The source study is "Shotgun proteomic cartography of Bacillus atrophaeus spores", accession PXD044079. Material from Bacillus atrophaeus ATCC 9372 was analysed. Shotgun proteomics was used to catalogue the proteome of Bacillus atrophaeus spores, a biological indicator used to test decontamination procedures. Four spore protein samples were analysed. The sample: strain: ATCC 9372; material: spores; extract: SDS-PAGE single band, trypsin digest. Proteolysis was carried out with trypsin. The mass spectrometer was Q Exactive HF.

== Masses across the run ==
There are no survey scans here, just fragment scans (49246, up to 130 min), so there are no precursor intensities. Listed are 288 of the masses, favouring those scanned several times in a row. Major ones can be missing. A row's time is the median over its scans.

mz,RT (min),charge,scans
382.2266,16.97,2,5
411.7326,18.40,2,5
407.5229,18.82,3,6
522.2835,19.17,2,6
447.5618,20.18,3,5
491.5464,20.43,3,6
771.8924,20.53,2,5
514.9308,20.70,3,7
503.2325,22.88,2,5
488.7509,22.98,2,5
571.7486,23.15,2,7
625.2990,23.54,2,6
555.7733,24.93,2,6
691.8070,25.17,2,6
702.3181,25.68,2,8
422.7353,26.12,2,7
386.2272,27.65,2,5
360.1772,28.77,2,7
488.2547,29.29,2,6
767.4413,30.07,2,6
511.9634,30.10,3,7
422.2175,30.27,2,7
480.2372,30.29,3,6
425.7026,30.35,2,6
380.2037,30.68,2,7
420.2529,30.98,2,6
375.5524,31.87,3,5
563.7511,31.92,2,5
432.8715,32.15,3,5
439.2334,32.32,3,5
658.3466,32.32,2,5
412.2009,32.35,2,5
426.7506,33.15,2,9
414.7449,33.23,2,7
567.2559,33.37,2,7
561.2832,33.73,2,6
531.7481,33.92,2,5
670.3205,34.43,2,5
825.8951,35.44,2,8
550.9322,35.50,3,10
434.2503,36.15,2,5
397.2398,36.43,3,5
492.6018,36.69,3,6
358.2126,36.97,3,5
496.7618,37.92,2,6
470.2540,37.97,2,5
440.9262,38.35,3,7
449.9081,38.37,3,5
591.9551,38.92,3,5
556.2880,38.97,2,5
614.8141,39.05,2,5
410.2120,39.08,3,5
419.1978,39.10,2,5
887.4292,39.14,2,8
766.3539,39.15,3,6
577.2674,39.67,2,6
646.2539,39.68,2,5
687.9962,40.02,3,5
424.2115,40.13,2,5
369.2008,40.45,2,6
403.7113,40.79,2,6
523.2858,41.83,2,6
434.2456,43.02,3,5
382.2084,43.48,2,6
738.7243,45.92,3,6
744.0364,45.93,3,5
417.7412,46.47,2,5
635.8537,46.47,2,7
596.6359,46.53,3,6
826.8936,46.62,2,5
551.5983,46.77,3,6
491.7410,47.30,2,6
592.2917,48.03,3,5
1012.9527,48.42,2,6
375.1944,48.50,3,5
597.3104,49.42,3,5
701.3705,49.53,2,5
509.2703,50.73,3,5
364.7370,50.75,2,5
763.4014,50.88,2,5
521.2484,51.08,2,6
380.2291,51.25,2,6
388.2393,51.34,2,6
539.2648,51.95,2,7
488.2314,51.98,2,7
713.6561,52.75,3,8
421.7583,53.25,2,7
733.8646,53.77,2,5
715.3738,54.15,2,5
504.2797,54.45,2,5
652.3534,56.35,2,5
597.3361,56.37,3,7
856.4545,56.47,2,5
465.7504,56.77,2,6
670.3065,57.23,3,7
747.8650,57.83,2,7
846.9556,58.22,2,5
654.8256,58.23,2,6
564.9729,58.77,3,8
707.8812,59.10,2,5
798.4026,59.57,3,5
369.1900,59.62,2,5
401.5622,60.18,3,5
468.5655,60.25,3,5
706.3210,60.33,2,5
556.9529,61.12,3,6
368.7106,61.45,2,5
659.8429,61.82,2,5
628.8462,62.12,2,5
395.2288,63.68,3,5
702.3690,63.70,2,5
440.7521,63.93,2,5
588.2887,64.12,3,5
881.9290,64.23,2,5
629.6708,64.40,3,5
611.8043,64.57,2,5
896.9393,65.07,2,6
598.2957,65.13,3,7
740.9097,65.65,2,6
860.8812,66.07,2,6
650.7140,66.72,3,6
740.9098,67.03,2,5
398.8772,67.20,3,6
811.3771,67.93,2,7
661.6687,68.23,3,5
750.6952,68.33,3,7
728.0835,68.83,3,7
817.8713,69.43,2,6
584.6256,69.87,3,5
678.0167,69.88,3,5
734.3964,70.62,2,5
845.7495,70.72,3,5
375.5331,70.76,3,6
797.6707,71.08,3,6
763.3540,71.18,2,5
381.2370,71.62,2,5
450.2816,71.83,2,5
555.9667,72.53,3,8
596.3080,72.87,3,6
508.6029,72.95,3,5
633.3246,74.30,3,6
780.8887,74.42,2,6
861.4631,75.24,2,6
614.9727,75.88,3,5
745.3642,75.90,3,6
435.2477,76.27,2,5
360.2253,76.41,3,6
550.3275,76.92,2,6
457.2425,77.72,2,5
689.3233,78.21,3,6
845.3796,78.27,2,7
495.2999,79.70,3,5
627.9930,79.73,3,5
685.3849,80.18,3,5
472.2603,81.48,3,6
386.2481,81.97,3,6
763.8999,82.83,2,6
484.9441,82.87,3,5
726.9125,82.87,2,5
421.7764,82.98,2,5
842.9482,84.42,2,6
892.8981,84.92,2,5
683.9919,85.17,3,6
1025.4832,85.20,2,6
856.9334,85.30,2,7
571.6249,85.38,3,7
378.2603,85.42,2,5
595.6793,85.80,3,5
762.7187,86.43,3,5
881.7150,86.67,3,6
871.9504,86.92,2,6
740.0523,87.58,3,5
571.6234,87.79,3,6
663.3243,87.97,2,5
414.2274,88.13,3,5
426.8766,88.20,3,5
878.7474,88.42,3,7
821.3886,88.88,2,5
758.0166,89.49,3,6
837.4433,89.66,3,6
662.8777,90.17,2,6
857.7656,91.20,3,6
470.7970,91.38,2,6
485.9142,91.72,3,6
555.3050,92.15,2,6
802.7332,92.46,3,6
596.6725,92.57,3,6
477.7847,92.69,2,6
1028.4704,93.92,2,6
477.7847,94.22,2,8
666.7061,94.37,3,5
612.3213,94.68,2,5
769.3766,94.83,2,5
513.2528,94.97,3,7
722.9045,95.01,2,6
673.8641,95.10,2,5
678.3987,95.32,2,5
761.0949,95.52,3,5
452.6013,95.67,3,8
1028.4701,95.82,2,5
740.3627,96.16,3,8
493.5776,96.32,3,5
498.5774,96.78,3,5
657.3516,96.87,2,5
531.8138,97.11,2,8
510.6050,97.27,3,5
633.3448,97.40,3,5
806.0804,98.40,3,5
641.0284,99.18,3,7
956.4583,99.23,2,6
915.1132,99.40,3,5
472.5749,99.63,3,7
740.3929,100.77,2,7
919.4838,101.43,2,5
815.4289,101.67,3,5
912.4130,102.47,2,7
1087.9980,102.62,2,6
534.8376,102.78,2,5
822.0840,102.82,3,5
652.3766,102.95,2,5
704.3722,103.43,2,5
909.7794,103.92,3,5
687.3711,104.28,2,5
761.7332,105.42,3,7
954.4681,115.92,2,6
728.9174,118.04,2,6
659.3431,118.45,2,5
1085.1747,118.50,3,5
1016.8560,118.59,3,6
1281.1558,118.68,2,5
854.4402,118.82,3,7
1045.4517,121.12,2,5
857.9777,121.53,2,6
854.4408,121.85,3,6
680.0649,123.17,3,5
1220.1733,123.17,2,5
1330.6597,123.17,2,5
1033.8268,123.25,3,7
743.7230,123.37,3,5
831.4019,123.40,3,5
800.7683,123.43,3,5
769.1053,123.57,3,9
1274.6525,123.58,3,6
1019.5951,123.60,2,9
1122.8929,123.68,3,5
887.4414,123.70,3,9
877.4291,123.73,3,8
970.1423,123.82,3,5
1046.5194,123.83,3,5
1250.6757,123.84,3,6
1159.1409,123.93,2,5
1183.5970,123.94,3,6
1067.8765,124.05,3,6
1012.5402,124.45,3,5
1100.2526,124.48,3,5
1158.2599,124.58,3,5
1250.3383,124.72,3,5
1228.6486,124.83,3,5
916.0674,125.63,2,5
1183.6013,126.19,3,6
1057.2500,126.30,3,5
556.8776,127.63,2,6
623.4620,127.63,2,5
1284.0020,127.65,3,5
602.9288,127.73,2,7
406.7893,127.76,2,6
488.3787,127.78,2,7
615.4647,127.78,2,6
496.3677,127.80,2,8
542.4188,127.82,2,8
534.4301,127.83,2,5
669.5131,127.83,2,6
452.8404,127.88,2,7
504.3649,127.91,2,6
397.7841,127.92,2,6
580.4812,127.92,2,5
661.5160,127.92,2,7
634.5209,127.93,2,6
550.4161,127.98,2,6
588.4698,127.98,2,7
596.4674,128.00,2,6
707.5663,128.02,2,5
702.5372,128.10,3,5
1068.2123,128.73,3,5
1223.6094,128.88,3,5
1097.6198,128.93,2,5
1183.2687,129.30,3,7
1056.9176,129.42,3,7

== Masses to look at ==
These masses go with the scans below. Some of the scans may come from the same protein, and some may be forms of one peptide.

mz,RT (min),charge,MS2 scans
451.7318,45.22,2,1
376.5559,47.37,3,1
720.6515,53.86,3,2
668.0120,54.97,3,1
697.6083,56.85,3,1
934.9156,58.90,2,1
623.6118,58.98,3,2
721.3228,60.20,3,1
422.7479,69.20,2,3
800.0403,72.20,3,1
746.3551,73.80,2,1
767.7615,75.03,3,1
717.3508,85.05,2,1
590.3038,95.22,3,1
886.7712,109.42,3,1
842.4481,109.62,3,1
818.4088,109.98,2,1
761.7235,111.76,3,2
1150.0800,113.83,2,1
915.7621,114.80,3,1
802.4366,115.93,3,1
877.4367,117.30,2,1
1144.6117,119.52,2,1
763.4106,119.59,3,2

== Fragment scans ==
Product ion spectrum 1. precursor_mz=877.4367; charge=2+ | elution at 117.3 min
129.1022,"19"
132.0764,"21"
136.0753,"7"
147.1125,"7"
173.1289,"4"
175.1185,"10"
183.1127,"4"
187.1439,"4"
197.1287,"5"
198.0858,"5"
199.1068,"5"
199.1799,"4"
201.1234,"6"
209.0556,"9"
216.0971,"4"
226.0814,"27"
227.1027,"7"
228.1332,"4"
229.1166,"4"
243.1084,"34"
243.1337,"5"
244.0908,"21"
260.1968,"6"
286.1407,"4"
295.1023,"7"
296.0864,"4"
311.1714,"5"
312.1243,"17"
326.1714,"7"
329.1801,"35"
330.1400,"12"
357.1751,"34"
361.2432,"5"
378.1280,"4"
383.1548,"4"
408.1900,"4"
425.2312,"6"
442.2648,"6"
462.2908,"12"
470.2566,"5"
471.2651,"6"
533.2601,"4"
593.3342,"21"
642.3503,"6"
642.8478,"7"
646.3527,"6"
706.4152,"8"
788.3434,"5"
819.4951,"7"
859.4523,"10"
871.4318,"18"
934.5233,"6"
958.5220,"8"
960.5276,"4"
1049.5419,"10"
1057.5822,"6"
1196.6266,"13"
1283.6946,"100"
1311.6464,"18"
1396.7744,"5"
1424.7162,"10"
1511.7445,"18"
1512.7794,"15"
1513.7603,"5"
Top candidate: NQSLDFDDLIMTTIK
Probability: 0.99
Protein: ATP-dependent DNA helicase (BATR1942_00835, A0ABM5LTI3)
Peak assignments:
| m/z | ion |
|---|---|
| 147.1125 | y1 |
| 260.1968 | y2 |
| 361.2432 | y3 |
| 462.2908 | y4 |
| 593.3342 | y5 |
| 706.4152 | y6 |
| 819.4951 | y7 |
| 934.5233 | y8 |
| 1049.5419 | y9 |
| 1196.6266 | y10 |
| 1311.6464 | y11 |
| 1424.7162 | y12 |
| 1511.7445 | y13 |
| 243.1084 | b2 |
| 330.1400 | b3 |
| 129.1022 | y1-H2O |
| 226.0814 | b2-NH3 |
| 312.1243 | b3-H2O |
| 311.1714 | internal QSL-H2O |
| 329.1801 | internal QSL |
| 378.1280 | internal DFD |
Likely co-fragmented peptide: AGDIIPEVVNVLTEQR (2+), giving y1 175.1185, b3 244.0908, b4 357.1751, b5 470.2566, y5 646.3527, y11 1283.6946, y12 1396.7744

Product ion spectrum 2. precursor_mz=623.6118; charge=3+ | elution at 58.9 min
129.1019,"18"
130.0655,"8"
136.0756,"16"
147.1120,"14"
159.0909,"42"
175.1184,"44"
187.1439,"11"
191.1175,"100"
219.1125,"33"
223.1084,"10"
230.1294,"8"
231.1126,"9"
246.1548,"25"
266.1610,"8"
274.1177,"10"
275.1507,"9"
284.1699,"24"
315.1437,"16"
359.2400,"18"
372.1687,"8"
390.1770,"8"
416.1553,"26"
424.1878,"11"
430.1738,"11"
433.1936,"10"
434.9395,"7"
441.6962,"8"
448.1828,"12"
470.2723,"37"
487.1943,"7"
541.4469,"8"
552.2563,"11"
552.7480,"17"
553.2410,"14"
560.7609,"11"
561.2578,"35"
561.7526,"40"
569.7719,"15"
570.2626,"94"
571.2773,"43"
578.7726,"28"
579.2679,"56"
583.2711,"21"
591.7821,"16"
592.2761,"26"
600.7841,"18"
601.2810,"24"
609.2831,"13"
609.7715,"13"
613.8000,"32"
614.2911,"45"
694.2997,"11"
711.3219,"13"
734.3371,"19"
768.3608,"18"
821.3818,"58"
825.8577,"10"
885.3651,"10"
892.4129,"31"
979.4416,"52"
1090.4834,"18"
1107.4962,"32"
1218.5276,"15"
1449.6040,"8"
Top candidate: AFNDWQQSASYSEAHK
Probability: 0.99
Protein: ABM domain-containing protein (BATR1942_02675, A0ABM5LUL3)
Peak assignments:
| m/z | ion |
|---|---|
| 147.1120 | y1 |
| 284.1699 | y2 |
| 571.2773 | y5 |
| 734.3371 | y6 |
| 821.3818 | y7 |
| 892.4129 | y8 |
| 979.4416 | y9 |
| 1107.4962 | y10 |
| 711.3219 | y12^2 |
| 825.8577 | y14^2 |
| 219.1125 | b2 |
| 448.1828 | b4 |
| 129.1019 | y1-H2O |
| 266.1610 | y2-H2O |
| 1090.4834 | y10-NH3 |
| 1218.5276 | y11-NH3 |
| 609.2831 | y11-H2O^2 |
| 609.7715 | y11-NH3^2 |
| 315.1437 | b3-H2O |
| 430.1738 | b4-H2O |
| 191.1175 | a2 |
| 416.1553 | internal NDW |
| 136.0756 | imm(Y) |
| 159.0909 | imm(W) |

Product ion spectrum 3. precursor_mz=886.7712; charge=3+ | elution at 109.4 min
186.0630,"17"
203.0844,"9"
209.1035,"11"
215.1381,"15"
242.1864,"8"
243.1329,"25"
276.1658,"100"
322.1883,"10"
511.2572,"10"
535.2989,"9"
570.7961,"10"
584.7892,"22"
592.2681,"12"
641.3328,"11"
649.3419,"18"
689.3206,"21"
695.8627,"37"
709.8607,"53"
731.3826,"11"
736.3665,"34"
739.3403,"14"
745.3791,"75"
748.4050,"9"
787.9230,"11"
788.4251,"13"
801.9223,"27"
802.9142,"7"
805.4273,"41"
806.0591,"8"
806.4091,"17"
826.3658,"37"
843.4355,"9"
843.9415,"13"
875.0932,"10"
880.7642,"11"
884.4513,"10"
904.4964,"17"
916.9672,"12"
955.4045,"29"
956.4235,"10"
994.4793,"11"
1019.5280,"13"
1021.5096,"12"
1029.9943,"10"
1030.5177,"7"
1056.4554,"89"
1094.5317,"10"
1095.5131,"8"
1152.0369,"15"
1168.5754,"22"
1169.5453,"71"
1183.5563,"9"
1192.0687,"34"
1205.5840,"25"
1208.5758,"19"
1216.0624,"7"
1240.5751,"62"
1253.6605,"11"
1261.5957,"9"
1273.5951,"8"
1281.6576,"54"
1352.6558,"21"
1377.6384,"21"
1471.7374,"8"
Top candidate: IELDEAGRHFIHAITESFSNDTR
Probability: 0.99
Protein: Dipeptidase PepV (BATR1942_12795, A0ABN3ZEQ4)
Peak assignments:
| m/z | ion |
|---|---|
| 276.1658 | y2 |
| 592.2681 | y5 |
| 739.3403 | y6 |
| 826.3658 | y7 |
| 955.4045 | y8 |
| 1056.4554 | y9 |
| 1169.5453 | y10 |
| 1240.5751 | y11 |
| 1377.6384 | y12 |
| 689.3206 | y12^2 |
| 994.4793 | y17^2 |
| 1029.9943 | y18^2 |
| 1094.5317 | y19^2 |
| 1152.0369 | y20^2 |
| 1208.5758 | y21^2 |
| 806.0591 | y21^3 |
| 243.1329 | b2 |
| 884.4513 | b8 |
| 1021.5096 | b9 |
| 511.2572 | b9^2 |
| 1168.5754 | b10 |
| 584.7892 | b10^2 |
| 1281.6576 | b11 |
| 641.3328 | b11^2 |
| 709.8607 | b12^2 |
| 745.3791 | b13^2 |
| 801.9223 | b14^2 |
| 916.9672 | b16^2 |
| 1192.0687 | b21^2 |
| 1471.7374 | b13-H2O |
| 736.3665 | b13-H2O^2 |
| 843.4355 | b15-H2O^2 |
| 843.9415 | b15-NH3^2 |
| 1183.5563 | b21-NH3^2 |
| 215.1381 | a2 |
| 1253.6605 | a11 |
| 880.7642 | precursor-H2O^3 |
| 209.1035 | internal HA |
| 322.1883 | internal IHA |

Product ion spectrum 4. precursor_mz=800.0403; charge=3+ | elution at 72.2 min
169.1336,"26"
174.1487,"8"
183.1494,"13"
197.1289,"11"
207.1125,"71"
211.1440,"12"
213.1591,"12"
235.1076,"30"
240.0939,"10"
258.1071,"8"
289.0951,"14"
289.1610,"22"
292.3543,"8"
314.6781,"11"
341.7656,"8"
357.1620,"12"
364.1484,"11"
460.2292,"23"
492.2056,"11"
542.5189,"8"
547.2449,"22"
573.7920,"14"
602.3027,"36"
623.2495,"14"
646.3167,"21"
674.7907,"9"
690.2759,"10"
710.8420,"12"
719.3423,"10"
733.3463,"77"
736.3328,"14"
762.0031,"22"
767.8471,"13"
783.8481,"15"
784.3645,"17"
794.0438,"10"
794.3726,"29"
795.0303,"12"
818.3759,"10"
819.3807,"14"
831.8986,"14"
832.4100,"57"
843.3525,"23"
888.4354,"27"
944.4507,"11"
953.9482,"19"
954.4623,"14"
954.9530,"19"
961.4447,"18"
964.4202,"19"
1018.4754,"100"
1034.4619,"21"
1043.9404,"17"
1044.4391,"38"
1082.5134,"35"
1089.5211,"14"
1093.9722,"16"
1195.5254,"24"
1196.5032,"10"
Top candidate: SFEQMLKDTDGKGEVSVEENR
Probability: 0.90
Protein: Dipeptidase PepV (BATR1942_12795, A0ABN3ZEQ4)
Peak assignments:
| m/z | ion |
|---|---|
| 289.1610 | y2 |
| 547.2449 | y4 |
| 646.3167 | y5 |
| 733.3463 | y6 |
| 832.4100 | y7 |
| 961.4447 | y8 |
| 1018.4754 | y9 |
| 573.7920 | y10^2 |
| 602.3027 | y11^2 |
| 767.8471 | y14^2 |
| 831.8986 | y15^2 |
| 888.4354 | y16^2 |
| 953.9482 | y17^2 |
| 1082.5134 | y19^2 |
| 235.1076 | b2 |
| 364.1484 | b3 |
| 492.2056 | b4 |
| 623.2495 | b5 |
| 736.3328 | b6 |
| 1195.5254 | b10 |
| 719.3423 | b13^2 |
| 783.8481 | b14^2 |
| 207.1125 | a2 |
| 794.0438 | precursor-H2O^3 |
| 794.3726 | precursor-NH3^3 |
| 258.1071 | internal EQ |

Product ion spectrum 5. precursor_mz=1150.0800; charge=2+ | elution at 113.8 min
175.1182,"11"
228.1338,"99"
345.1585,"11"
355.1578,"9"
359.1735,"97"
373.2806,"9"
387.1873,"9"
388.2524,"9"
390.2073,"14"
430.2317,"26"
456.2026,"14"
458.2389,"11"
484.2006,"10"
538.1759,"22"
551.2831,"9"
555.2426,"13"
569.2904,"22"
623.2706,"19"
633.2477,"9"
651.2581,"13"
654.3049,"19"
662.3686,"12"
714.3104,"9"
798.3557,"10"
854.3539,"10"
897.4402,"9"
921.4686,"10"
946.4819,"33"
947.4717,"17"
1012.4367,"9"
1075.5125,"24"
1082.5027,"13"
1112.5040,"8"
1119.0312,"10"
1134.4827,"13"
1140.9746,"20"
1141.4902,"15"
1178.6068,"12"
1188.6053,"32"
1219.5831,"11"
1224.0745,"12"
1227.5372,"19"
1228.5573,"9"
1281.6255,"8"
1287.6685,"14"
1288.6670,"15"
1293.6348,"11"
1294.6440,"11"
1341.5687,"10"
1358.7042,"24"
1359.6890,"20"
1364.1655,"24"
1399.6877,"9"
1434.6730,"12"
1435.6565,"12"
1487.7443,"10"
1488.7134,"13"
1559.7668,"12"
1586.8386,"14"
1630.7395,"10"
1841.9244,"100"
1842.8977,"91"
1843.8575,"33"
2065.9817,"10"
Top candidate: LNMVPDAAEAVIEGSGQEDILK
Probability: 0.90
Protein: Dipeptidase PepV (BATR1942_12795, A0ABN3ZEQ4)
Peak assignments:
| m/z | ion |
|---|---|
| 373.2806 | y3 |
| 946.4819 | y9 |
| 1075.5125 | y10 |
| 1188.6053 | y11 |
| 1287.6685 | y12 |
| 1358.7042 | y13 |
| 1487.7443 | y14 |
| 1841.9244 | y18 |
| 921.4686 | y18^2 |
| 228.1338 | b2 |
| 359.1735 | b3 |
| 458.2389 | b4 |
| 345.1585 | internal NMV |
| 355.1578 | internal PDAA |
| 387.1873 | internal IEGS |
| 484.2006 | internal PDAAE |
| 555.2426 | internal PDAAEA |
| 1288.6670 | y12 isotope |

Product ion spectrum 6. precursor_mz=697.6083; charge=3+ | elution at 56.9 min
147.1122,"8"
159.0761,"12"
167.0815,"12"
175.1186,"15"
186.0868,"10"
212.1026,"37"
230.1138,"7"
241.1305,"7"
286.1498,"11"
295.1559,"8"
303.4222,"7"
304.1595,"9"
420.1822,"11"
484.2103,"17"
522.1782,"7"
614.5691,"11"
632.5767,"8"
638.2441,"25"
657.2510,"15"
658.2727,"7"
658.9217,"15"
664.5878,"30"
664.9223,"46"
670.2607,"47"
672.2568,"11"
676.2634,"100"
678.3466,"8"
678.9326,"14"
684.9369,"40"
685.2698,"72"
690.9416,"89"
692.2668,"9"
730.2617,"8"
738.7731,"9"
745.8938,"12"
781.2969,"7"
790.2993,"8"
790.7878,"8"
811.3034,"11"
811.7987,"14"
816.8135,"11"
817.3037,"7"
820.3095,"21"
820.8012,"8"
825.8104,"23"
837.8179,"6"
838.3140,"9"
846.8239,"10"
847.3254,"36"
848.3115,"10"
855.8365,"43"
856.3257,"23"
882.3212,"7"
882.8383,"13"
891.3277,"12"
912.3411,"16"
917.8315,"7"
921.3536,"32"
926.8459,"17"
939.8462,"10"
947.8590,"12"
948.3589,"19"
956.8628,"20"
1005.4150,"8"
Top candidate: unknown

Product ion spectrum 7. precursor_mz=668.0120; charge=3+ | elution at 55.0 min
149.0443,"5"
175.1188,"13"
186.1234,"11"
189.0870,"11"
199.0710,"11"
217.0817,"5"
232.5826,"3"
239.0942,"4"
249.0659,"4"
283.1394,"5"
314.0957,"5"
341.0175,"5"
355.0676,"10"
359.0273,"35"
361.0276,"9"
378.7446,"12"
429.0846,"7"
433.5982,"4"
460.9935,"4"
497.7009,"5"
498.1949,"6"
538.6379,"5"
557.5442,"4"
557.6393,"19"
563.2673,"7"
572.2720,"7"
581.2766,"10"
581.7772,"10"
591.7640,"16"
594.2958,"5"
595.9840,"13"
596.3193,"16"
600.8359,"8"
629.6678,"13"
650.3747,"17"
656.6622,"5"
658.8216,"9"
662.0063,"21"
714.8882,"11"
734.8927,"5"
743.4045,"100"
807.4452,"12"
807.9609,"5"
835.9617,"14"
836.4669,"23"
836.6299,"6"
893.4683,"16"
Top candidate: DTDGKGEVSVEENRVVLR
Probability: 0.99
Protein: Dipeptidase PepV (BATR1942_12795, A0ABN3ZEQ4)
Peak assignments:
| m/z | ion |
|---|---|
| 175.1188 | y1 |
| 378.7446 | y6^2 |
| 600.8359 | y10^2 |
| 650.3747 | y11^2 |
| 714.8882 | y12^2 |
| 743.4045 | y13^2 |
| 807.4452 | y14^2 |
| 835.9617 | y15^2 |
| 557.6393 | y15^3 |
| 893.4683 | y16^2 |
| 595.9840 | y16^3 |
| 629.6678 | y17^3 |
| 217.0817 | b2 |
| 734.8927 | y13-NH3^2 |
| 199.0710 | b2-H2O |
| 314.0957 | b3-H2O |
| 189.0870 | a2 |
| 662.0063 | precursor-H2O^3 |
| 186.1234 | internal GK |
| 596.3193 | y16^3 isotope |
| 836.4669 | y15^2 isotope |

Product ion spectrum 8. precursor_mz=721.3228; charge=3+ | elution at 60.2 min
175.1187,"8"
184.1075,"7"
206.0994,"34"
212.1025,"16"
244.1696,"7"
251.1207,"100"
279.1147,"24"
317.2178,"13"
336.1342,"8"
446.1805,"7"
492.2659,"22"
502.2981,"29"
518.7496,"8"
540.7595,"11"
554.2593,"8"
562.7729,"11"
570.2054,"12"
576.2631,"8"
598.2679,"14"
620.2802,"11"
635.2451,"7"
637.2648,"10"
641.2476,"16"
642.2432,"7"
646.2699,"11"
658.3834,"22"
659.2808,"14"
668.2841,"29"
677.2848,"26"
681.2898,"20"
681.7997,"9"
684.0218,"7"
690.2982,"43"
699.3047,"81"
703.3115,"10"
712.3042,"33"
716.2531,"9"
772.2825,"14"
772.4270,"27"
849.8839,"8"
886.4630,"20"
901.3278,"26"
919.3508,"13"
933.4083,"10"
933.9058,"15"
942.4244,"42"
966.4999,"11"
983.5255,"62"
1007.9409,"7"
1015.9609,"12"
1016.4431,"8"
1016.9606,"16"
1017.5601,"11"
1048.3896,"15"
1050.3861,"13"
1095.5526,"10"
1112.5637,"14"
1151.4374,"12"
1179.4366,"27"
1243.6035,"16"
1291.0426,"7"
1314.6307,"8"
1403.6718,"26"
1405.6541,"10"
Top candidate: MFGQSC[Carbamidomethyl]HAMEPNNGVNAGIK
Probability: 0.99
Protein: Dipeptidase PepV (BATR1942_12795, A0ABN3ZEQ4)
Peak assignments:
| m/z | ion |
|---|---|
| 317.2178 | y3 |
| 502.2981 | y5 |
| 658.3834 | y7 |
| 772.4270 | y8 |
| 886.4630 | y9 |
| 983.5255 | y10 |
| 492.2659 | y10^2 |
| 1112.5637 | y11 |
| 1243.6035 | y12 |
| 1314.6307 | y13 |
| 849.8839 | y16^2 |
| 942.4244 | y18^2 |
| 1015.9609 | y19^2 |
| 279.1147 | b2 |
| 336.1342 | b3 |
| 919.3508 | b8 |
| 1050.3861 | b9 |
| 1179.4366 | b10 |
| 966.4999 | y10-NH3 |
| 1095.5526 | y11-NH3 |
| 933.4083 | y18-H2O^2 |
| 933.9058 | y18-NH3^2 |
| 446.1805 | b4-H2O |
| 901.3278 | b8-H2O |
| 772.2825 | b14-H2O^2 |
| 251.1207 | a2 |
| 1151.4374 | a10 |
| 184.1075 | internal PN-CO |
| 212.1025 | internal PN |

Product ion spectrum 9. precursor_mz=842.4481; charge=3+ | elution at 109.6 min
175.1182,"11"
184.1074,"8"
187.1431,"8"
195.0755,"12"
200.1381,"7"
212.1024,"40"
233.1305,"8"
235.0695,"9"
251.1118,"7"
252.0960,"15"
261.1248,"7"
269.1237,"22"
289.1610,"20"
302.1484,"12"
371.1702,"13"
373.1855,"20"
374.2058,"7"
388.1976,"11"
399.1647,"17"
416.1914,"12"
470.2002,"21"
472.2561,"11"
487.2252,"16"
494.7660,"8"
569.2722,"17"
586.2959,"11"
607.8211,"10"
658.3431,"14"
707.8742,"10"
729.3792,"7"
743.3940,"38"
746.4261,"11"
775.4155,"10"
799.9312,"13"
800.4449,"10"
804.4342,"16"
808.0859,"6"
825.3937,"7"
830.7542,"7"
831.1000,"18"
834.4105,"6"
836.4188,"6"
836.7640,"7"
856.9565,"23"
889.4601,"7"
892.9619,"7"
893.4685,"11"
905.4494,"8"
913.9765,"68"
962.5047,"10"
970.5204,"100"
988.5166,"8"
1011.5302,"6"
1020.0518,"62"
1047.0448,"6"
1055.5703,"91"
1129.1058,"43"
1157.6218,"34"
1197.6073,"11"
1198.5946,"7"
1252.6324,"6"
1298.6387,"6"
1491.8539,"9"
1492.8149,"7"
Top candidate: NPGFAVLNNIAVTPEGRPLFENR
Probability: 0.99
Protein: ABM domain-containing protein (BATR1942_02675, A0ABM5LUL3)
Peak assignments:
| m/z | ion |
|---|---|
| 175.1182 | y1 |
| 289.1610 | y2 |
| 775.4155 | y6 |
| 494.7660 | y8^2 |
| 607.8211 | y10^2 |
| 658.3431 | y11^2 |
| 707.8742 | y12^2 |
| 743.3940 | y13^2 |
| 799.9312 | y14^2 |
| 856.9565 | y15^2 |
| 913.9765 | y16^2 |
| 970.5204 | y17^2 |
| 1020.0518 | y18^2 |
| 1055.5703 | y19^2 |
| 1129.1058 | y20^2 |
| 1157.6218 | y21^2 |
| 804.4342 | y22^3 |
| 212.1024 | b2 |
| 269.1237 | b3 |
| 416.1914 | b4 |
| 487.2252 | b5 |
| 586.2959 | b6 |
| 1197.6073 | y10-NH3 |
| 1298.6387 | y11-NH3 |
| 1011.5302 | y18-NH3^2 |
| 195.0755 | b2-NH3 |
| 251.1118 | b3-H2O |
| 252.0960 | b3-NH3 |
| 399.1647 | b4-NH3 |
| 470.2002 | b5-NH3 |
| 569.2722 | b6-NH3 |
| 184.1074 | a2 |
| 388.1976 | a4 |
| 836.7640 | precursor-NH3^3 |
| 302.1484 | internal PGF |
| 373.1855 | internal PGFA |
| 472.2561 | internal PGFAV |

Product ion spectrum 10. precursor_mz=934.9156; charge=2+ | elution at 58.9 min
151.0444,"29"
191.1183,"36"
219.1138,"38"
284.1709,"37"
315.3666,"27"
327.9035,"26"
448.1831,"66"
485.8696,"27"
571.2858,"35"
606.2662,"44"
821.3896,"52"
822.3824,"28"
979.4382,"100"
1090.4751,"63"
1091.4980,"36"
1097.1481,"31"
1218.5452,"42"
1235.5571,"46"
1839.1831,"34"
Same neutral mass as scan 2, at another charge and at about the same time. Recurring here: scan 2's b2, b4, y2, y5, y7 and y9.
Top candidate: AFNDWQQSASYSEAHK
Probability: 0.90
Protein: ABM domain-containing protein (BATR1942_02675, A0ABM5LUL3)
Peak assignments:
| m/z | ion |
|---|---|
| 284.1709 | y2 |
| 571.2858 | y5 |
| 821.3896 | y7 |
| 979.4382 | y9 |
| 1235.5571 | y11 |
| 219.1138 | b2 |
| 448.1831 | b4 |
| 1090.4751 | y10-NH3 |
| 1218.5452 | y11-NH3 |
| 191.1183 | a2 |

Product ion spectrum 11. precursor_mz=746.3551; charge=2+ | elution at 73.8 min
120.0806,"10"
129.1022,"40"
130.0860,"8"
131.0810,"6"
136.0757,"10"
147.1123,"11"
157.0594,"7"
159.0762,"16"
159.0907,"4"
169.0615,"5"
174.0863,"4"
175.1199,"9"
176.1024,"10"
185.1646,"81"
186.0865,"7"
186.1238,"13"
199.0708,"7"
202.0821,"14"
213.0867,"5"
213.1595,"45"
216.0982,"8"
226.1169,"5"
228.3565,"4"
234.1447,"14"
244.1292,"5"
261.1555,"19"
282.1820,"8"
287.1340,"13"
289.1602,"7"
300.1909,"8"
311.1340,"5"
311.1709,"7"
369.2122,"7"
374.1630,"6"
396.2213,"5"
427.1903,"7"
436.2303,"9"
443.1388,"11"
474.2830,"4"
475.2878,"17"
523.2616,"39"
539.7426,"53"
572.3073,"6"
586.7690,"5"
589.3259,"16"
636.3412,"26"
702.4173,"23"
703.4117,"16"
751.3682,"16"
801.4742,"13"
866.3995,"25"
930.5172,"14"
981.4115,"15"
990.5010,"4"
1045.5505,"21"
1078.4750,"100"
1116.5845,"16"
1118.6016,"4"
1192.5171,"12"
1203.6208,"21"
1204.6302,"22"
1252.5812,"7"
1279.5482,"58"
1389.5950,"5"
Top candidate: LVSNPDDDISFNR
Probability: 0.99
Protein: ATP-dependent DNA helicase (BATR1942_00835, A0ABM5LTI3)
Peak assignments:
| m/z | ion |
|---|---|
| 175.1199 | y1 |
| 289.1602 | y2 |
| 436.2303 | y3 |
| 523.2616 | y4 |
| 636.3412 | y5 |
| 751.3682 | y6 |
| 866.3995 | y7 |
| 981.4115 | y8 |
| 1078.4750 | y9 |
| 539.7426 | y9^2 |
| 1192.5171 | y10 |
| 1279.5482 | y11 |
| 213.1595 | b2 |
| 300.1909 | b3 |
| 282.1820 | b3-H2O |
| 396.2213 | b4-H2O |
| 185.1646 | a2 |
| 174.0863 | internal SN-CO |
| 202.0821 | internal SN |
| 213.0867 | internal PD |
| 443.1388 | internal PDDD |
| 120.0806 | imm(F) |
Likely co-fragmented peptide: TGQSADEVLNTLNK (2+), giving y1 147.1123, b2 159.0762, y2 261.1555, b3 287.1340, b4 374.1630, y4 475.2878, y5 589.3259, y7 801.4742, y8 930.5172, y9 1045.5505, y10 1116.5845, y11 1203.6208

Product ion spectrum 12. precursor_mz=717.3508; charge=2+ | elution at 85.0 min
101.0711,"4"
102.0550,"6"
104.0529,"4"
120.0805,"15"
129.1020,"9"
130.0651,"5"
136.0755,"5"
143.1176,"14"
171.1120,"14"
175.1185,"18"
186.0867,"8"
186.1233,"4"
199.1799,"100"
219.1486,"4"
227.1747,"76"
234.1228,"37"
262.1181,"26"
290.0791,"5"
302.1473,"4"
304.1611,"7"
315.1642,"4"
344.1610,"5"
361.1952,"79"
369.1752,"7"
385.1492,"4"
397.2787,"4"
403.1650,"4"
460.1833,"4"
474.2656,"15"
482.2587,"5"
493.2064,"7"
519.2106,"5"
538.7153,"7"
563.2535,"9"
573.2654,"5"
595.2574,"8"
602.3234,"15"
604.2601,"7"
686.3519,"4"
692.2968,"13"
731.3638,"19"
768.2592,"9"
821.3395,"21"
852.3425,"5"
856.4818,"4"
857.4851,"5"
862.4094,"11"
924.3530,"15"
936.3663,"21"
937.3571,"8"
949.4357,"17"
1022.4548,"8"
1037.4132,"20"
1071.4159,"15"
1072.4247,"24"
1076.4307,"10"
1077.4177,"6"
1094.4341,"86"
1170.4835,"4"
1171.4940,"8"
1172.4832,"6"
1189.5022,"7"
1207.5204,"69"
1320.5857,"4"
Top candidate: IIIGTDEESDWR
Probability: 0.99
Protein: Dipeptidase PepV (BATR1942_12795, A0ABN3ZEQ4)
Peak assignments:
| m/z | ion |
|---|---|
| 175.1185 | y1 |
| 361.1952 | y2 |
| 563.2535 | y4 |
| 692.2968 | y5 |
| 821.3395 | y6 |
| 936.3663 | y7 |
| 1037.4132 | y8 |
| 519.2106 | y8^2 |
| 1094.4341 | y9 |
| 1207.5204 | y10 |
| 604.2601 | y10^2 |
| 227.1747 | b2 |
| 397.2787 | b4 |
| 1076.4307 | y9-H2O |
| 1077.4177 | y9-NH3 |
| 538.7153 | y9-H2O^2 |
| 1189.5022 | y10-H2O |
| 595.2574 | y10-H2O^2 |
| 199.1799 | a2 |
| 143.1176 | internal IG-CO |
| 171.1120 | internal IG |
| 102.0550 | imm(E) |
Likely co-fragmented peptide: NFVFGVC[Carbamidomethyl]DC[Carbamidomethyl]EGK (2+), giving b2 262.1181, y4 493.2064, y6 768.2592, y8 924.3530, y9 1071.4159, y10 1170.4835

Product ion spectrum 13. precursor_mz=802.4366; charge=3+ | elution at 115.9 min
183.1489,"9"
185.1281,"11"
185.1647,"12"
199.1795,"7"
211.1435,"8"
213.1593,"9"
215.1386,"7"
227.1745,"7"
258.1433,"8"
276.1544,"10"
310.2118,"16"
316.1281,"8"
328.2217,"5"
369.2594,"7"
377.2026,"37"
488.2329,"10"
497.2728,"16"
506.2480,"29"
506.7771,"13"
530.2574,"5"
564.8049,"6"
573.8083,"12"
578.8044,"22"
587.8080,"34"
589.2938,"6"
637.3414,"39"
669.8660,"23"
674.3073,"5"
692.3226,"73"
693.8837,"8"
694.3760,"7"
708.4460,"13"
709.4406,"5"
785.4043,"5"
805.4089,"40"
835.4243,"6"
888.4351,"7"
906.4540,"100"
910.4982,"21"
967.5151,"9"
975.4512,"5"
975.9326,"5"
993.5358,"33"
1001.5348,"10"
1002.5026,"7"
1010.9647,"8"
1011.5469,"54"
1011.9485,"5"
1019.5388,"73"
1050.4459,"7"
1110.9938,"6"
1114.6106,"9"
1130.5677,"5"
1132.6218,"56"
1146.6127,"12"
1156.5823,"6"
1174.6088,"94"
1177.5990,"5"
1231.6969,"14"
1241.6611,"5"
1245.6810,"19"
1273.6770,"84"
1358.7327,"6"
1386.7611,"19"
Top candidate: VLRPIESDTYVILTLWETEK
Probability: 0.99
Protein: ABM domain-containing protein (BATR1942_02675, A0ABM5LUL3)
Peak assignments:
| m/z | ion |
|---|---|
| 276.1544 | y2 |
| 377.2026 | y3 |
| 506.2480 | y4 |
| 692.3226 | y5 |
| 805.4089 | y6 |
| 906.4540 | y7 |
| 1019.5388 | y8 |
| 1132.6218 | y9 |
| 1231.6969 | y10 |
| 213.1593 | b2 |
| 369.2594 | b3 |
| 708.4460 | b6 |
| 910.4982 | b8 |
| 1011.5469 | b9 |
| 1174.6088 | b10 |
| 587.8080 | b10^2 |
| 1273.6770 | b11 |
| 637.3414 | b11^2 |
| 1386.7611 | b12 |
| 693.8837 | b12^2 |
| 258.1433 | y2-H2O |
| 488.2329 | y4-H2O |
| 674.3073 | y5-H2O |
| 1001.5348 | y8-H2O |
| 1114.6106 | y9-H2O |
| 993.5358 | b9-H2O |
| 497.2728 | b9-H2O^2 |
| 578.8044 | b10-H2O^2 |
| 185.1647 | a2 |
| 1146.6127 | a10 |
| 1245.6810 | a11 |
| 183.1489 | internal PI-CO |
| 199.1795 | internal IL-CO |
| 211.1435 | internal PI |
| 215.1386 | internal LT |
| 227.1745 | internal IL |
| 310.2118 | internal ILT-H2O |
| 316.1281 | internal WE |
| 328.2217 | internal ILT |
| 530.2574 | internal TLWE |

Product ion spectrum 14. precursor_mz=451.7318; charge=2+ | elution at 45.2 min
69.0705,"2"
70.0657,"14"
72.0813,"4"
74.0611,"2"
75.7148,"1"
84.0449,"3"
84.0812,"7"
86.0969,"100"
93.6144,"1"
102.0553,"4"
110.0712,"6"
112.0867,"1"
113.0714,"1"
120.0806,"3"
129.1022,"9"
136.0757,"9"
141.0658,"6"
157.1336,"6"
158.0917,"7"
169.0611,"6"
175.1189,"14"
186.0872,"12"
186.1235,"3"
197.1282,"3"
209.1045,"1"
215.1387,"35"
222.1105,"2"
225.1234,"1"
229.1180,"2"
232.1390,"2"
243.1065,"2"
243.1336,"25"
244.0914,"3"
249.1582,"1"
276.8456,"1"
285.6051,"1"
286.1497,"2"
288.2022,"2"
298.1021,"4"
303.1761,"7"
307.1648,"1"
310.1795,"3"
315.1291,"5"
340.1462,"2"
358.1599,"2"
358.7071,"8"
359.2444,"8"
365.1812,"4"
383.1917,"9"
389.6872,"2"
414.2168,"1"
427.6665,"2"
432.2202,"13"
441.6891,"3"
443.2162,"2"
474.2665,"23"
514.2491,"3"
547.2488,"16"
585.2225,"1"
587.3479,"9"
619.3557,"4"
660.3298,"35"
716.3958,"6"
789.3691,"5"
Top candidate: IELDEAGR
Probability: 0.99
Protein: Dipeptidase PepV (BATR1942_12795, A0ABN3ZEQ4)
Peak assignments:
| m/z | ion |
|---|---|
| 175.1189 | y1 |
| 232.1390 | y2 |
| 303.1761 | y3 |
| 432.2202 | y4 |
| 547.2488 | y5 |
| 660.3298 | y6 |
| 789.3691 | y7 |
| 243.1336 | b2 |
| 158.0917 | y1-NH3 |
| 286.1497 | y3-NH3 |
| 225.1234 | b2-H2O |
| 215.1387 | a2 |
| 443.2162 | precursor-NH3^2 |
| 229.1180 | internal LD |
| 358.1599 | internal ELD |
| 84.0449 | imm(E-H2O) |
| 86.0969 | imm(L/I) |
| 102.0553 | imm(E) |
| 112.0867 | imm(R-NH3) |

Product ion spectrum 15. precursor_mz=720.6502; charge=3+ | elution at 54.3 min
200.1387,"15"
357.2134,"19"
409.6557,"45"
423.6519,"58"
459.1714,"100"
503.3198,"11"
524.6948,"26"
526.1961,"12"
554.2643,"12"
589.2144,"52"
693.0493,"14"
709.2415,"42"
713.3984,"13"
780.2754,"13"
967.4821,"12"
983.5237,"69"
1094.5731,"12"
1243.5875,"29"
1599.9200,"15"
Top candidate: M[Oxidation]FGQS[Dehydrated]C[Carbamidomethyl]HAMEPNNGVNAGIK
Probability: 0.35
Alternatives: something unlisted 0.65
Protein: Dipeptidase PepV (BATR1942_12795, A0ABN3ZEQ4), if the peptide is right
Peak assignments:
| m/z | ion |
|---|---|
| 983.5237 | y10 |
| 1243.5875 | y12 |
| 709.2415 | b6 |
| 423.6519 | b7^2 |
| 459.1714 | b8^2 |
| 524.6948 | b9^2 |
| 589.2144 | b10^2 |
| 1094.5731 | y11-H2O |

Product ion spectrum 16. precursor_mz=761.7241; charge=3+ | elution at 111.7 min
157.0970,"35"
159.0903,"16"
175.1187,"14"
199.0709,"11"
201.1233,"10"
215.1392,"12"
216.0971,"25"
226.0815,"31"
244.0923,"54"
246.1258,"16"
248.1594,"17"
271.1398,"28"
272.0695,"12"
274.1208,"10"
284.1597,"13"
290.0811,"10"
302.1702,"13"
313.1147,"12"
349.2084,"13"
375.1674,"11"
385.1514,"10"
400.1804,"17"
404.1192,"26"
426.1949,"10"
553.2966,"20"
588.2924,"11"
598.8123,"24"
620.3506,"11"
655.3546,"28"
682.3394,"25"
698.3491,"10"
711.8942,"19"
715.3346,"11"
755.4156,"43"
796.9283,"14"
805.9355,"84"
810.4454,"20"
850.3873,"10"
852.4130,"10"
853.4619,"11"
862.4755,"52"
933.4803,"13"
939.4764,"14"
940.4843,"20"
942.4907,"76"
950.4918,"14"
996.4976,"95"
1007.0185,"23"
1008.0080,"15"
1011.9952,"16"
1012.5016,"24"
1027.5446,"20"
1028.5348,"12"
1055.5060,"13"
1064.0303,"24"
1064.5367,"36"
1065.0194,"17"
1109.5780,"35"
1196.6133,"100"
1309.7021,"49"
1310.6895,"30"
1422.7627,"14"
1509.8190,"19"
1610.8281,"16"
Top candidate: GVNEC[Carbamidomethyl]LTSLLSLGEKEGFTTK
Probability: 0.99
Protein: Dipeptidase PepV (BATR1942_12795, A0ABN3ZEQ4)
Peak assignments:
| m/z | ion |
|---|---|
| 248.1594 | y2 |
| 349.2084 | y3 |
| 553.2966 | y5 |
| 682.3394 | y6 |
| 810.4454 | y7 |
| 939.4764 | y8 |
| 996.4976 | y9 |
| 1109.5780 | y10 |
| 1196.6133 | y11 |
| 598.8123 | y11^2 |
| 1309.7021 | y12 |
| 655.3546 | y12^2 |
| 1422.7627 | y13 |
| 711.8942 | y13^2 |
| 1509.8190 | y14 |
| 755.4156 | y14^2 |
| 805.9355 | y15^2 |
| 862.4755 | y16^2 |
| 942.4907 | y17^2 |
| 1007.0185 | y18^2 |
| 1064.0303 | y19^2 |
| 157.0970 | b2 |
| 271.1398 | b3 |
| 400.1804 | b4 |
| 796.9283 | y15-H2O^2 |
| 853.4619 | y16-H2O^2 |
| 933.4803 | y17-H2O^2 |
| 1055.5060 | y19-NH3^2 |
| 201.1233 | internal SL |
| 215.1392 | internal LT |
| 216.0971 | internal NE-CO |
| 226.0815 | internal NE-H2O |
| 244.0923 | internal NE |
| 246.1258 | internal C[Carbamidomethyl]L-CO |
| 272.0695 | internal EC[Carbamidomethyl]-H2O |
| 274.1208 | internal C[Carbamidomethyl]L |
| 284.1597 | internal LTS-H2O |
| 290.0811 | internal EC[Carbamidomethyl] |
| 302.1702 | internal LTS |
| 375.1674 | internal C[Carbamidomethyl]LT |
| 1064.5367 | y19^2 isotope |

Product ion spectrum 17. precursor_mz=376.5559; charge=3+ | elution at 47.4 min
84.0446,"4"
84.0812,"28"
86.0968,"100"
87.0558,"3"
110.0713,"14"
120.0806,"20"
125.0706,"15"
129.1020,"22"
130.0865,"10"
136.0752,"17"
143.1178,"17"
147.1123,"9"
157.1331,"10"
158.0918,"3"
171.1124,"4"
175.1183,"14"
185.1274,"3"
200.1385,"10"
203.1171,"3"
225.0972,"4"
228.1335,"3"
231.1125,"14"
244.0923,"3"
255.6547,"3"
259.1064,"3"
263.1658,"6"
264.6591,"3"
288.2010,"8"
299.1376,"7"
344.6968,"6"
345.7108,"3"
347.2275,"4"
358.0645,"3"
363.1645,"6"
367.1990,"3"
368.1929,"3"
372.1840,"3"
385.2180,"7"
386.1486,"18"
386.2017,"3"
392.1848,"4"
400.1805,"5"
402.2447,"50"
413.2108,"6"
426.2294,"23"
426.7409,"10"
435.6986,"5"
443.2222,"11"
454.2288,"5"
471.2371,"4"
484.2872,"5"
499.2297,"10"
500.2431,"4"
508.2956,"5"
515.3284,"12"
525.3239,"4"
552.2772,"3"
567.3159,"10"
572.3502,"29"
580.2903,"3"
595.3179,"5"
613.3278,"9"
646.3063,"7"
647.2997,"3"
Top candidate: AKGGELGINIR
Probability: 0.98
Protein: Dipeptidase PepV (BATR1942_12795, A0ABN3ZEQ4)
Peak assignments:
| m/z | ion |
|---|---|
| 175.1183 | y1 |
| 288.2010 | y2 |
| 402.2447 | y3 |
| 515.3284 | y4 |
| 572.3502 | y5 |
| 200.1385 | b2 |
| 443.2222 | b5 |
| 613.3278 | b7 |
| 158.0918 | y1-NH3 |
| 385.2180 | y3-NH3 |
| 120.0806 | b3-H2O^2 |
| 595.3179 | b7-H2O |
| 143.1178 | internal LG-CO |
| 171.1124 | internal LG |
| 228.1335 | internal IN |
| 244.0923 | internal GGE |
| 372.1840 | internal KGGE |
| 84.0446 | imm(E-H2O) |
| 84.0812 | imm(K-NH3) |
| 86.0968 | imm(L/I) |
| 87.0558 | imm(N) |

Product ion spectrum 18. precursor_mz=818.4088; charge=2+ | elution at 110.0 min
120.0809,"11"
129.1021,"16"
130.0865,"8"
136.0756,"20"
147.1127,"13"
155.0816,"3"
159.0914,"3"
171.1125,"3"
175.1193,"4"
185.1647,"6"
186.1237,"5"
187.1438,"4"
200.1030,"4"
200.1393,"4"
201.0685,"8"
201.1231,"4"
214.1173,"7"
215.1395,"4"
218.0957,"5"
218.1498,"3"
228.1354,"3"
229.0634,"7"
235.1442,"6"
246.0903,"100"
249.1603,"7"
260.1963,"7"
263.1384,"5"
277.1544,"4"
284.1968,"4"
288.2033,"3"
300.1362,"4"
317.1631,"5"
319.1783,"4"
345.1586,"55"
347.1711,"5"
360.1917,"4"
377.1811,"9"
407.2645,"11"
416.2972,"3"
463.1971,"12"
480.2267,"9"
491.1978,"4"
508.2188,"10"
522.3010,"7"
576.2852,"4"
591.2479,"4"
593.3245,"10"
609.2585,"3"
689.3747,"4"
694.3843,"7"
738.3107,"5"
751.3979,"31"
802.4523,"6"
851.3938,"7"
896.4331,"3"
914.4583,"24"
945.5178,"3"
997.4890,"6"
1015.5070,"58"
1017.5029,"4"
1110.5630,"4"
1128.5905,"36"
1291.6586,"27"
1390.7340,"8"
Top candidate: MNVYITYGTADFLK
Probability: 0.99
Protein: ABM domain-containing protein (BATR1942_02675, A0ABM5LUL3)
Peak assignments:
| m/z | ion |
|---|---|
| 147.1127 | y1 |
| 260.1963 | y2 |
| 407.2645 | y3 |
| 593.3245 | y5 |
| 751.3979 | y7 |
| 914.4583 | y8 |
| 1015.5070 | y9 |
| 1128.5905 | y10 |
| 1291.6586 | y11 |
| 1390.7340 | y12 |
| 246.0903 | b2 |
| 345.1586 | b3 |
| 508.2188 | b4 |
| 129.1021 | y1-H2O |
| 130.0865 | y1-NH3 |
| 997.4890 | y9-H2O |
| 229.0634 | b2-NH3 |
| 491.1978 | b4-NH3 |
| 218.0957 | a2 |
| 317.1631 | a3 |
| 480.2267 | a4 |
| 186.1237 | internal NV-CO |
| 187.1438 | internal IT-CO |
| 214.1173 | internal NV |
| 215.1395 | internal IT |
| 235.1442 | internal VY-CO |
| 249.1603 | internal YI-CO |
| 263.1384 | internal VY |
| 277.1544 | internal YI |
| 377.1811 | internal NVY |
| 120.0809 | imm(F) |
| 136.0756 | imm(Y) |

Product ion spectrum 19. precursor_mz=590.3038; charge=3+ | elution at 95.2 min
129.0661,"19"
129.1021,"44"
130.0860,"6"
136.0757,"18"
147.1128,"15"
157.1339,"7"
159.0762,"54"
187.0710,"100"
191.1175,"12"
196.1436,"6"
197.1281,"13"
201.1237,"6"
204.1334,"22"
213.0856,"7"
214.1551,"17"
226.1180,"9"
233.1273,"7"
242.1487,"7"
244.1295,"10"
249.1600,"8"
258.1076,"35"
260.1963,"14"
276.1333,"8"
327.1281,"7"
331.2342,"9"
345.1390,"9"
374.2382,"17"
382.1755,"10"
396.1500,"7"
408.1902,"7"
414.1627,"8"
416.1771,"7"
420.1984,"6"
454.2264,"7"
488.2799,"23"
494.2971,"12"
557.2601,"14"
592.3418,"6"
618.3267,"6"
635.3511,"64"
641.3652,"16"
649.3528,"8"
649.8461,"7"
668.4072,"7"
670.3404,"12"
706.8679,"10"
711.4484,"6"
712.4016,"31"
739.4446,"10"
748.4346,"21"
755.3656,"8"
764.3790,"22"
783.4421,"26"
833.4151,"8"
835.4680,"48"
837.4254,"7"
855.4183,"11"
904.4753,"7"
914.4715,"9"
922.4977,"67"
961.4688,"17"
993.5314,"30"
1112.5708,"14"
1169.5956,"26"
Top candidate: GAIDDKGPTMAAFYALK
Probability: 0.99
Protein: Dipeptidase PepV (BATR1942_12795, A0ABN3ZEQ4)
Peak assignments:
| m/z | ion |
|---|---|
| 147.1128 | y1 |
| 260.1963 | y2 |
| 331.2342 | y3 |
| 494.2971 | y4 |
| 641.3652 | y5 |
| 712.4016 | y6 |
| 783.4421 | y7 |
| 914.4715 | y8 |
| 1112.5708 | y10 |
| 1169.5956 | y11 |
| 649.3528 | y12^2 |
| 706.8679 | y13^2 |
| 764.3790 | y14^2 |
| 129.0661 | b2 |
| 242.1487 | b3 |
| 855.4183 | b9 |
| 755.3656 | b15^2 |
| 129.1021 | y1-H2O |
| 130.0860 | y1-NH3 |
| 214.1551 | a3 |
| 382.1755 | internal AFY |
| 416.1771 | internal DDKG |
| 136.0757 | imm(Y) |

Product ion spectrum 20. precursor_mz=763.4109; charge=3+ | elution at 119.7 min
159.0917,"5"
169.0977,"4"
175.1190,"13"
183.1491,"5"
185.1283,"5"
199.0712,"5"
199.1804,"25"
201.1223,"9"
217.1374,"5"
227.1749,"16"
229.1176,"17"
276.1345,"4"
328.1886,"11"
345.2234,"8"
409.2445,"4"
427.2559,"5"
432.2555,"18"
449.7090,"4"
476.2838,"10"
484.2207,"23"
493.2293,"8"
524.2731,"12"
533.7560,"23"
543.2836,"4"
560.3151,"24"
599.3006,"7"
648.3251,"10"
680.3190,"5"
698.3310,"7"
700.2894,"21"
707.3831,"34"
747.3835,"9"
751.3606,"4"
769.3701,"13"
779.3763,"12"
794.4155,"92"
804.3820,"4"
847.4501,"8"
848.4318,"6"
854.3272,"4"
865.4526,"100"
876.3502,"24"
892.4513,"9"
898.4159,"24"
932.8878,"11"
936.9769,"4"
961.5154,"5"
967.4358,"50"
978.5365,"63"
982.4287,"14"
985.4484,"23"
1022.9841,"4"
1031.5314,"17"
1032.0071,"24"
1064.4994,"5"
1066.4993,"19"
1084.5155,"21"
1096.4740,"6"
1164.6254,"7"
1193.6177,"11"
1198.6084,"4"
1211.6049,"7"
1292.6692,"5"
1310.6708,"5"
Top candidate: ILPPTLDSSAESVLASFQSGLR
Probability: 0.99
Protein: Dipeptidase PepV (BATR1942_12795, A0ABN3ZEQ4)
Peak assignments:
| m/z | ion |
|---|---|
| 175.1190 | y1 |
| 345.2234 | y3 |
| 432.2555 | y4 |
| 560.3151 | y5 |
| 707.3831 | y6 |
| 794.4155 | y7 |
| 865.4526 | y8 |
| 978.5365 | y9 |
| 1164.6254 | y11 |
| 1031.5314 | y20^2 |
| 227.1749 | b2 |
| 1211.6049 | b12 |
| 1310.6708 | b13 |
| 543.2836 | y5-NH3 |
| 847.4501 | y8-H2O |
| 848.4318 | y8-NH3 |
| 961.5154 | y9-NH3 |
| 1193.6177 | b12-H2O |
| 1292.6692 | b13-H2O |
| 199.1804 | a2 |
| 185.1283 | internal LA |
| 201.1223 | internal LD-CO |
| 229.1176 | internal LD |
| 276.1345 | internal FQ |
| 409.2445 | internal LPPT |
| 524.2731 | internal PPTLD |

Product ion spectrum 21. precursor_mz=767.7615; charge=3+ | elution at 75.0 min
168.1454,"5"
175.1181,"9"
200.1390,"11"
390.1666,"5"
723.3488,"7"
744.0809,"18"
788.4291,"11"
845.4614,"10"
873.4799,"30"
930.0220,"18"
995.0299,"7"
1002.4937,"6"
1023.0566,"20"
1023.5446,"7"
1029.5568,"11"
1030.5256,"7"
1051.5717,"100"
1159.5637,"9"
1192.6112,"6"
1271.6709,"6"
Top candidate: AKGGELGINIRYPVTAGSQTIR
Probability: 0.90
Protein: Dipeptidase PepV (BATR1942_12795, A0ABN3ZEQ4)
Peak assignments:
| m/z | ion |
|---|---|
| 175.1181 | y1 |
| 1029.5568 | y10 |
| 1192.6112 | y11 |
| 788.4291 | y14^2 |
| 873.4799 | y16^2 |
| 930.0220 | y17^2 |
| 1023.0566 | y19^2 |
| 1051.5717 | y20^2 |
| 744.0809 | y21^3 |
| 200.1390 | b2 |

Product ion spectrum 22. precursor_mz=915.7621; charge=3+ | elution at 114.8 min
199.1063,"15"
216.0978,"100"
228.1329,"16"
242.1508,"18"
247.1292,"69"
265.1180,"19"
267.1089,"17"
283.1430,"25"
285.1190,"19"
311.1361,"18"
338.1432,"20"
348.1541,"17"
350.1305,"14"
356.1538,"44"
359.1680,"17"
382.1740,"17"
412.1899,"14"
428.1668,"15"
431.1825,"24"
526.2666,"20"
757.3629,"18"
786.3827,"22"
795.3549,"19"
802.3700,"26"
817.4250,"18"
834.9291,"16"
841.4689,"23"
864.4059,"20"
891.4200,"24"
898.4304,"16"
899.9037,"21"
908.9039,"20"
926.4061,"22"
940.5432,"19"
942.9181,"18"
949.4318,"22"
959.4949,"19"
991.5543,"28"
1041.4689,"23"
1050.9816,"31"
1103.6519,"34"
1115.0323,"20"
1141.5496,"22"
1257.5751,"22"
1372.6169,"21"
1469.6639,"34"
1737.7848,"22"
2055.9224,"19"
Top candidate: NTSAGIDTTSMFSRPSYVTTYFAVE
Probability: 0.60
Alternatives: something unlisted 0.40
Protein: ABM domain-containing protein (BATR1942_02675, A0ABM5LUL3), if the peptide is right
Peak assignments:
| m/z | ion |
|---|---|
| 247.1292 | y2 |
| 216.0978 | b2 |
| 431.1825 | b5 |
| 1469.6639 | b14 |
| 908.9039 | b17^2 |
| 285.1190 | b3-H2O |
| 356.1538 | b4-H2O |
| 526.2666 | b6-H2O |
| 899.9037 | b17-H2O^2 |
| 949.4318 | b18-H2O^2 |
| 1050.9816 | b20-NH3^2 |
| 242.1508 | internal AGI |
| 348.1541 | internal PSY |
| 382.1740 | internal YFA |

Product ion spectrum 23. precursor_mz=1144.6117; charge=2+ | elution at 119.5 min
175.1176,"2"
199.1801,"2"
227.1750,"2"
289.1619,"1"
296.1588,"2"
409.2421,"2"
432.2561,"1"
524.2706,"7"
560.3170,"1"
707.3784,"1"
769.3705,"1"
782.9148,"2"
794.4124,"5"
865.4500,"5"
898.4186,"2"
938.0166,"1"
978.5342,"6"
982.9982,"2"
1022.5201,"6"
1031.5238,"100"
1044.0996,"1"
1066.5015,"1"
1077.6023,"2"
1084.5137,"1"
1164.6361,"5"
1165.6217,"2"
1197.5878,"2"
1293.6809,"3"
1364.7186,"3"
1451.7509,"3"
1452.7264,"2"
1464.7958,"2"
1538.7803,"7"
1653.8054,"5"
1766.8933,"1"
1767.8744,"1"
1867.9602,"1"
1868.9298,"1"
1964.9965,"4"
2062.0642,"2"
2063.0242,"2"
The same neutral mass as scan 20, in a different charge state and at about the same time. The peaks in common include scan 20's y4, y5, y6, y7, y8, y9, y11 and y20^2.
Top candidate: ILPPTLDSSAESVLASFQSGLR
Probability: 0.99
Protein: Dipeptidase PepV (BATR1942_12795, A0ABN3ZEQ4)
Peak assignments:
| m/z | ion |
|---|---|
| 175.1176 | y1 |
| 432.2561 | y4 |
| 560.3170 | y5 |
| 707.3784 | y6 |
| 794.4124 | y7 |
| 865.4500 | y8 |
| 978.5342 | y9 |
| 1077.6023 | y10 |
| 1164.6361 | y11 |
| 1293.6809 | y12 |
| 1364.7186 | y13 |
| 1451.7509 | y14 |
| 1538.7803 | y15 |
| 1653.8054 | y16 |
| 1766.8933 | y17 |
| 1964.9965 | y19 |
| 982.9982 | y19^2 |
| 2062.0642 | y20 |
| 1031.5238 | y20^2 |
| 227.1750 | b2 |
| 1022.5201 | y20-H2O^2 |
| 199.1801 | a2 |
| 296.1588 | internal PPT |
| 409.2421 | internal LPPT |
| 524.2706 | internal PPTLD |

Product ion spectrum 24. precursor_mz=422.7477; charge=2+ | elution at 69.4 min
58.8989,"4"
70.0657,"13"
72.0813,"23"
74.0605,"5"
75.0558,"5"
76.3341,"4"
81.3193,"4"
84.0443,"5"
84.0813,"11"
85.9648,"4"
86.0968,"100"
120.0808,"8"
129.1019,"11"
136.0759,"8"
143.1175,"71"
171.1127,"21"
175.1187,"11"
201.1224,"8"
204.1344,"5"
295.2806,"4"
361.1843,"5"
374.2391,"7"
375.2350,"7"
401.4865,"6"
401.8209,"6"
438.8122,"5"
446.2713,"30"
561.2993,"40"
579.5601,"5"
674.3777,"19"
Top candidate: GIIDASLR
Probability: 0.99
Protein: Dipeptidase PepV (BATR1942_12795, A0ABN3ZEQ4)
Peak assignments:
| m/z | ion |
|---|---|
| 175.1187 | y1 |
| 375.2350 | y3 |
| 446.2713 | y4 |
| 561.2993 | y5 |
| 674.3777 | y6 |
| 171.1127 | b2 |
| 143.1175 | a2 |
| 201.1224 | internal SL |
| 86.0968 | imm(L/I) |

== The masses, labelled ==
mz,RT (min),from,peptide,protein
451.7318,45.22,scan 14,IELDEAGR,Dipeptidase PepV (A0ABN3ZEQ4)
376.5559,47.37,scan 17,AKGGELGINIR,Dipeptidase PepV (A0ABN3ZEQ4)
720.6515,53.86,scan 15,M[Oxidation]FGQS[Dehydrated]C[Carbamidomethyl]HAMEPNNGVNAGIK (only a guess),"Dipeptidase PepV (A0ABN3ZEQ4), if the peptide is right"
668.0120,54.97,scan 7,DTDGKGEVSVEENRVVLR,Dipeptidase PepV (A0ABN3ZEQ4)
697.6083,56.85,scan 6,unknown,-
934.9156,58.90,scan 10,AFNDWQQSASYSEAHK,ABM domain-containing protein (A0ABM5LUL3)
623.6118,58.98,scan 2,AFNDWQQSASYSEAHK,ABM domain-containing protein (A0ABM5LUL3)
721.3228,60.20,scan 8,MFGQSC[Carbamidomethyl]HAMEPNNGVNAGIK,Dipeptidase PepV (A0ABN3ZEQ4)
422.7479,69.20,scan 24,GIIDASLR,Dipeptidase PepV (A0ABN3ZEQ4)
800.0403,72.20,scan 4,SFEQMLKDTDGKGEVSVEENR,Dipeptidase PepV (A0ABN3ZEQ4)
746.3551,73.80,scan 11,LVSNPDDDISFNR,ATP-dependent DNA helicase (A0ABM5LTI3)
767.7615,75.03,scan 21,AKGGELGINIRYPVTAGSQTIR,Dipeptidase PepV (A0ABN3ZEQ4)
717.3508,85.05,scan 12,IIIGTDEESDWR,Dipeptidase PepV (A0ABN3ZEQ4)
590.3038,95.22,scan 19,GAIDDKGPTMAAFYALK,Dipeptidase PepV (A0ABN3ZEQ4)
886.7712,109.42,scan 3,IELDEAGRHFIHAITESFSNDTR,Dipeptidase PepV (A0ABN3ZEQ4)
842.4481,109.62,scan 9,NPGFAVLNNIAVTPEGRPLFENR,ABM domain-containing protein (A0ABM5LUL3)
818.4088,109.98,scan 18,MNVYITYGTADFLK,ABM domain-containing protein (A0ABM5LUL3)
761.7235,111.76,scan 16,GVNEC[Carbamidomethyl]LTSLLSLGEKEGFTTK,Dipeptidase PepV (A0ABN3ZEQ4)
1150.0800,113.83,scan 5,LNMVPDAAEAVIEGSGQEDILK,Dipeptidase PepV (A0ABN3ZEQ4)
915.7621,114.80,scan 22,NTSAGIDTTSMFSRPSYVTTYFAVE (uncertain),"ABM domain-containing protein (A0ABM5LUL3), if the peptide is right"
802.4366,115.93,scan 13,VLRPIESDTYVILTLWETEK,ABM domain-containing protein (A0ABM5LUL3)
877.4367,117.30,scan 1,NQSLDFDDLIMTTIK,ATP-dependent DNA helicase (A0ABM5LTI3)
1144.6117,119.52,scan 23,ILPPTLDSSAESVLASFQSGLR,Dipeptidase PepV (A0ABN3ZEQ4)
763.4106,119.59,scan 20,ILPPTLDSSAESVLASFQSGLR,Dipeptidase PepV (A0ABN3ZEQ4)

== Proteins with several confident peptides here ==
- Scans 1 and 11: 2 peptides of ATP-dependent DNA helicase (BATR1942_00835, A0ABM5LTI3). These scans cover residues 187-201 and 401-413 of its 739 residues.
- Scans 2, 9, 10, 13 and 18: 4 peptides of ABM domain-containing protein (BATR1942_02675, A0ABM5LUL3). These scans cover residues 1-14, 63-85 and 104-139 of its 166 residues. Scan 22 may belong here too.
- Scans 3, 4, 5, 7, 8, 12, 14, 16, 17, 19, 20, 21, 23 and 24: 13 peptides of Dipeptidase PepV (BATR1942_12795, A0ABN3ZEQ4). These scans cover residues 42-62, 113-129, 144-155, 185-281, 289-311 and 339-360 of its 463 residues. Scan 15 may belong here too.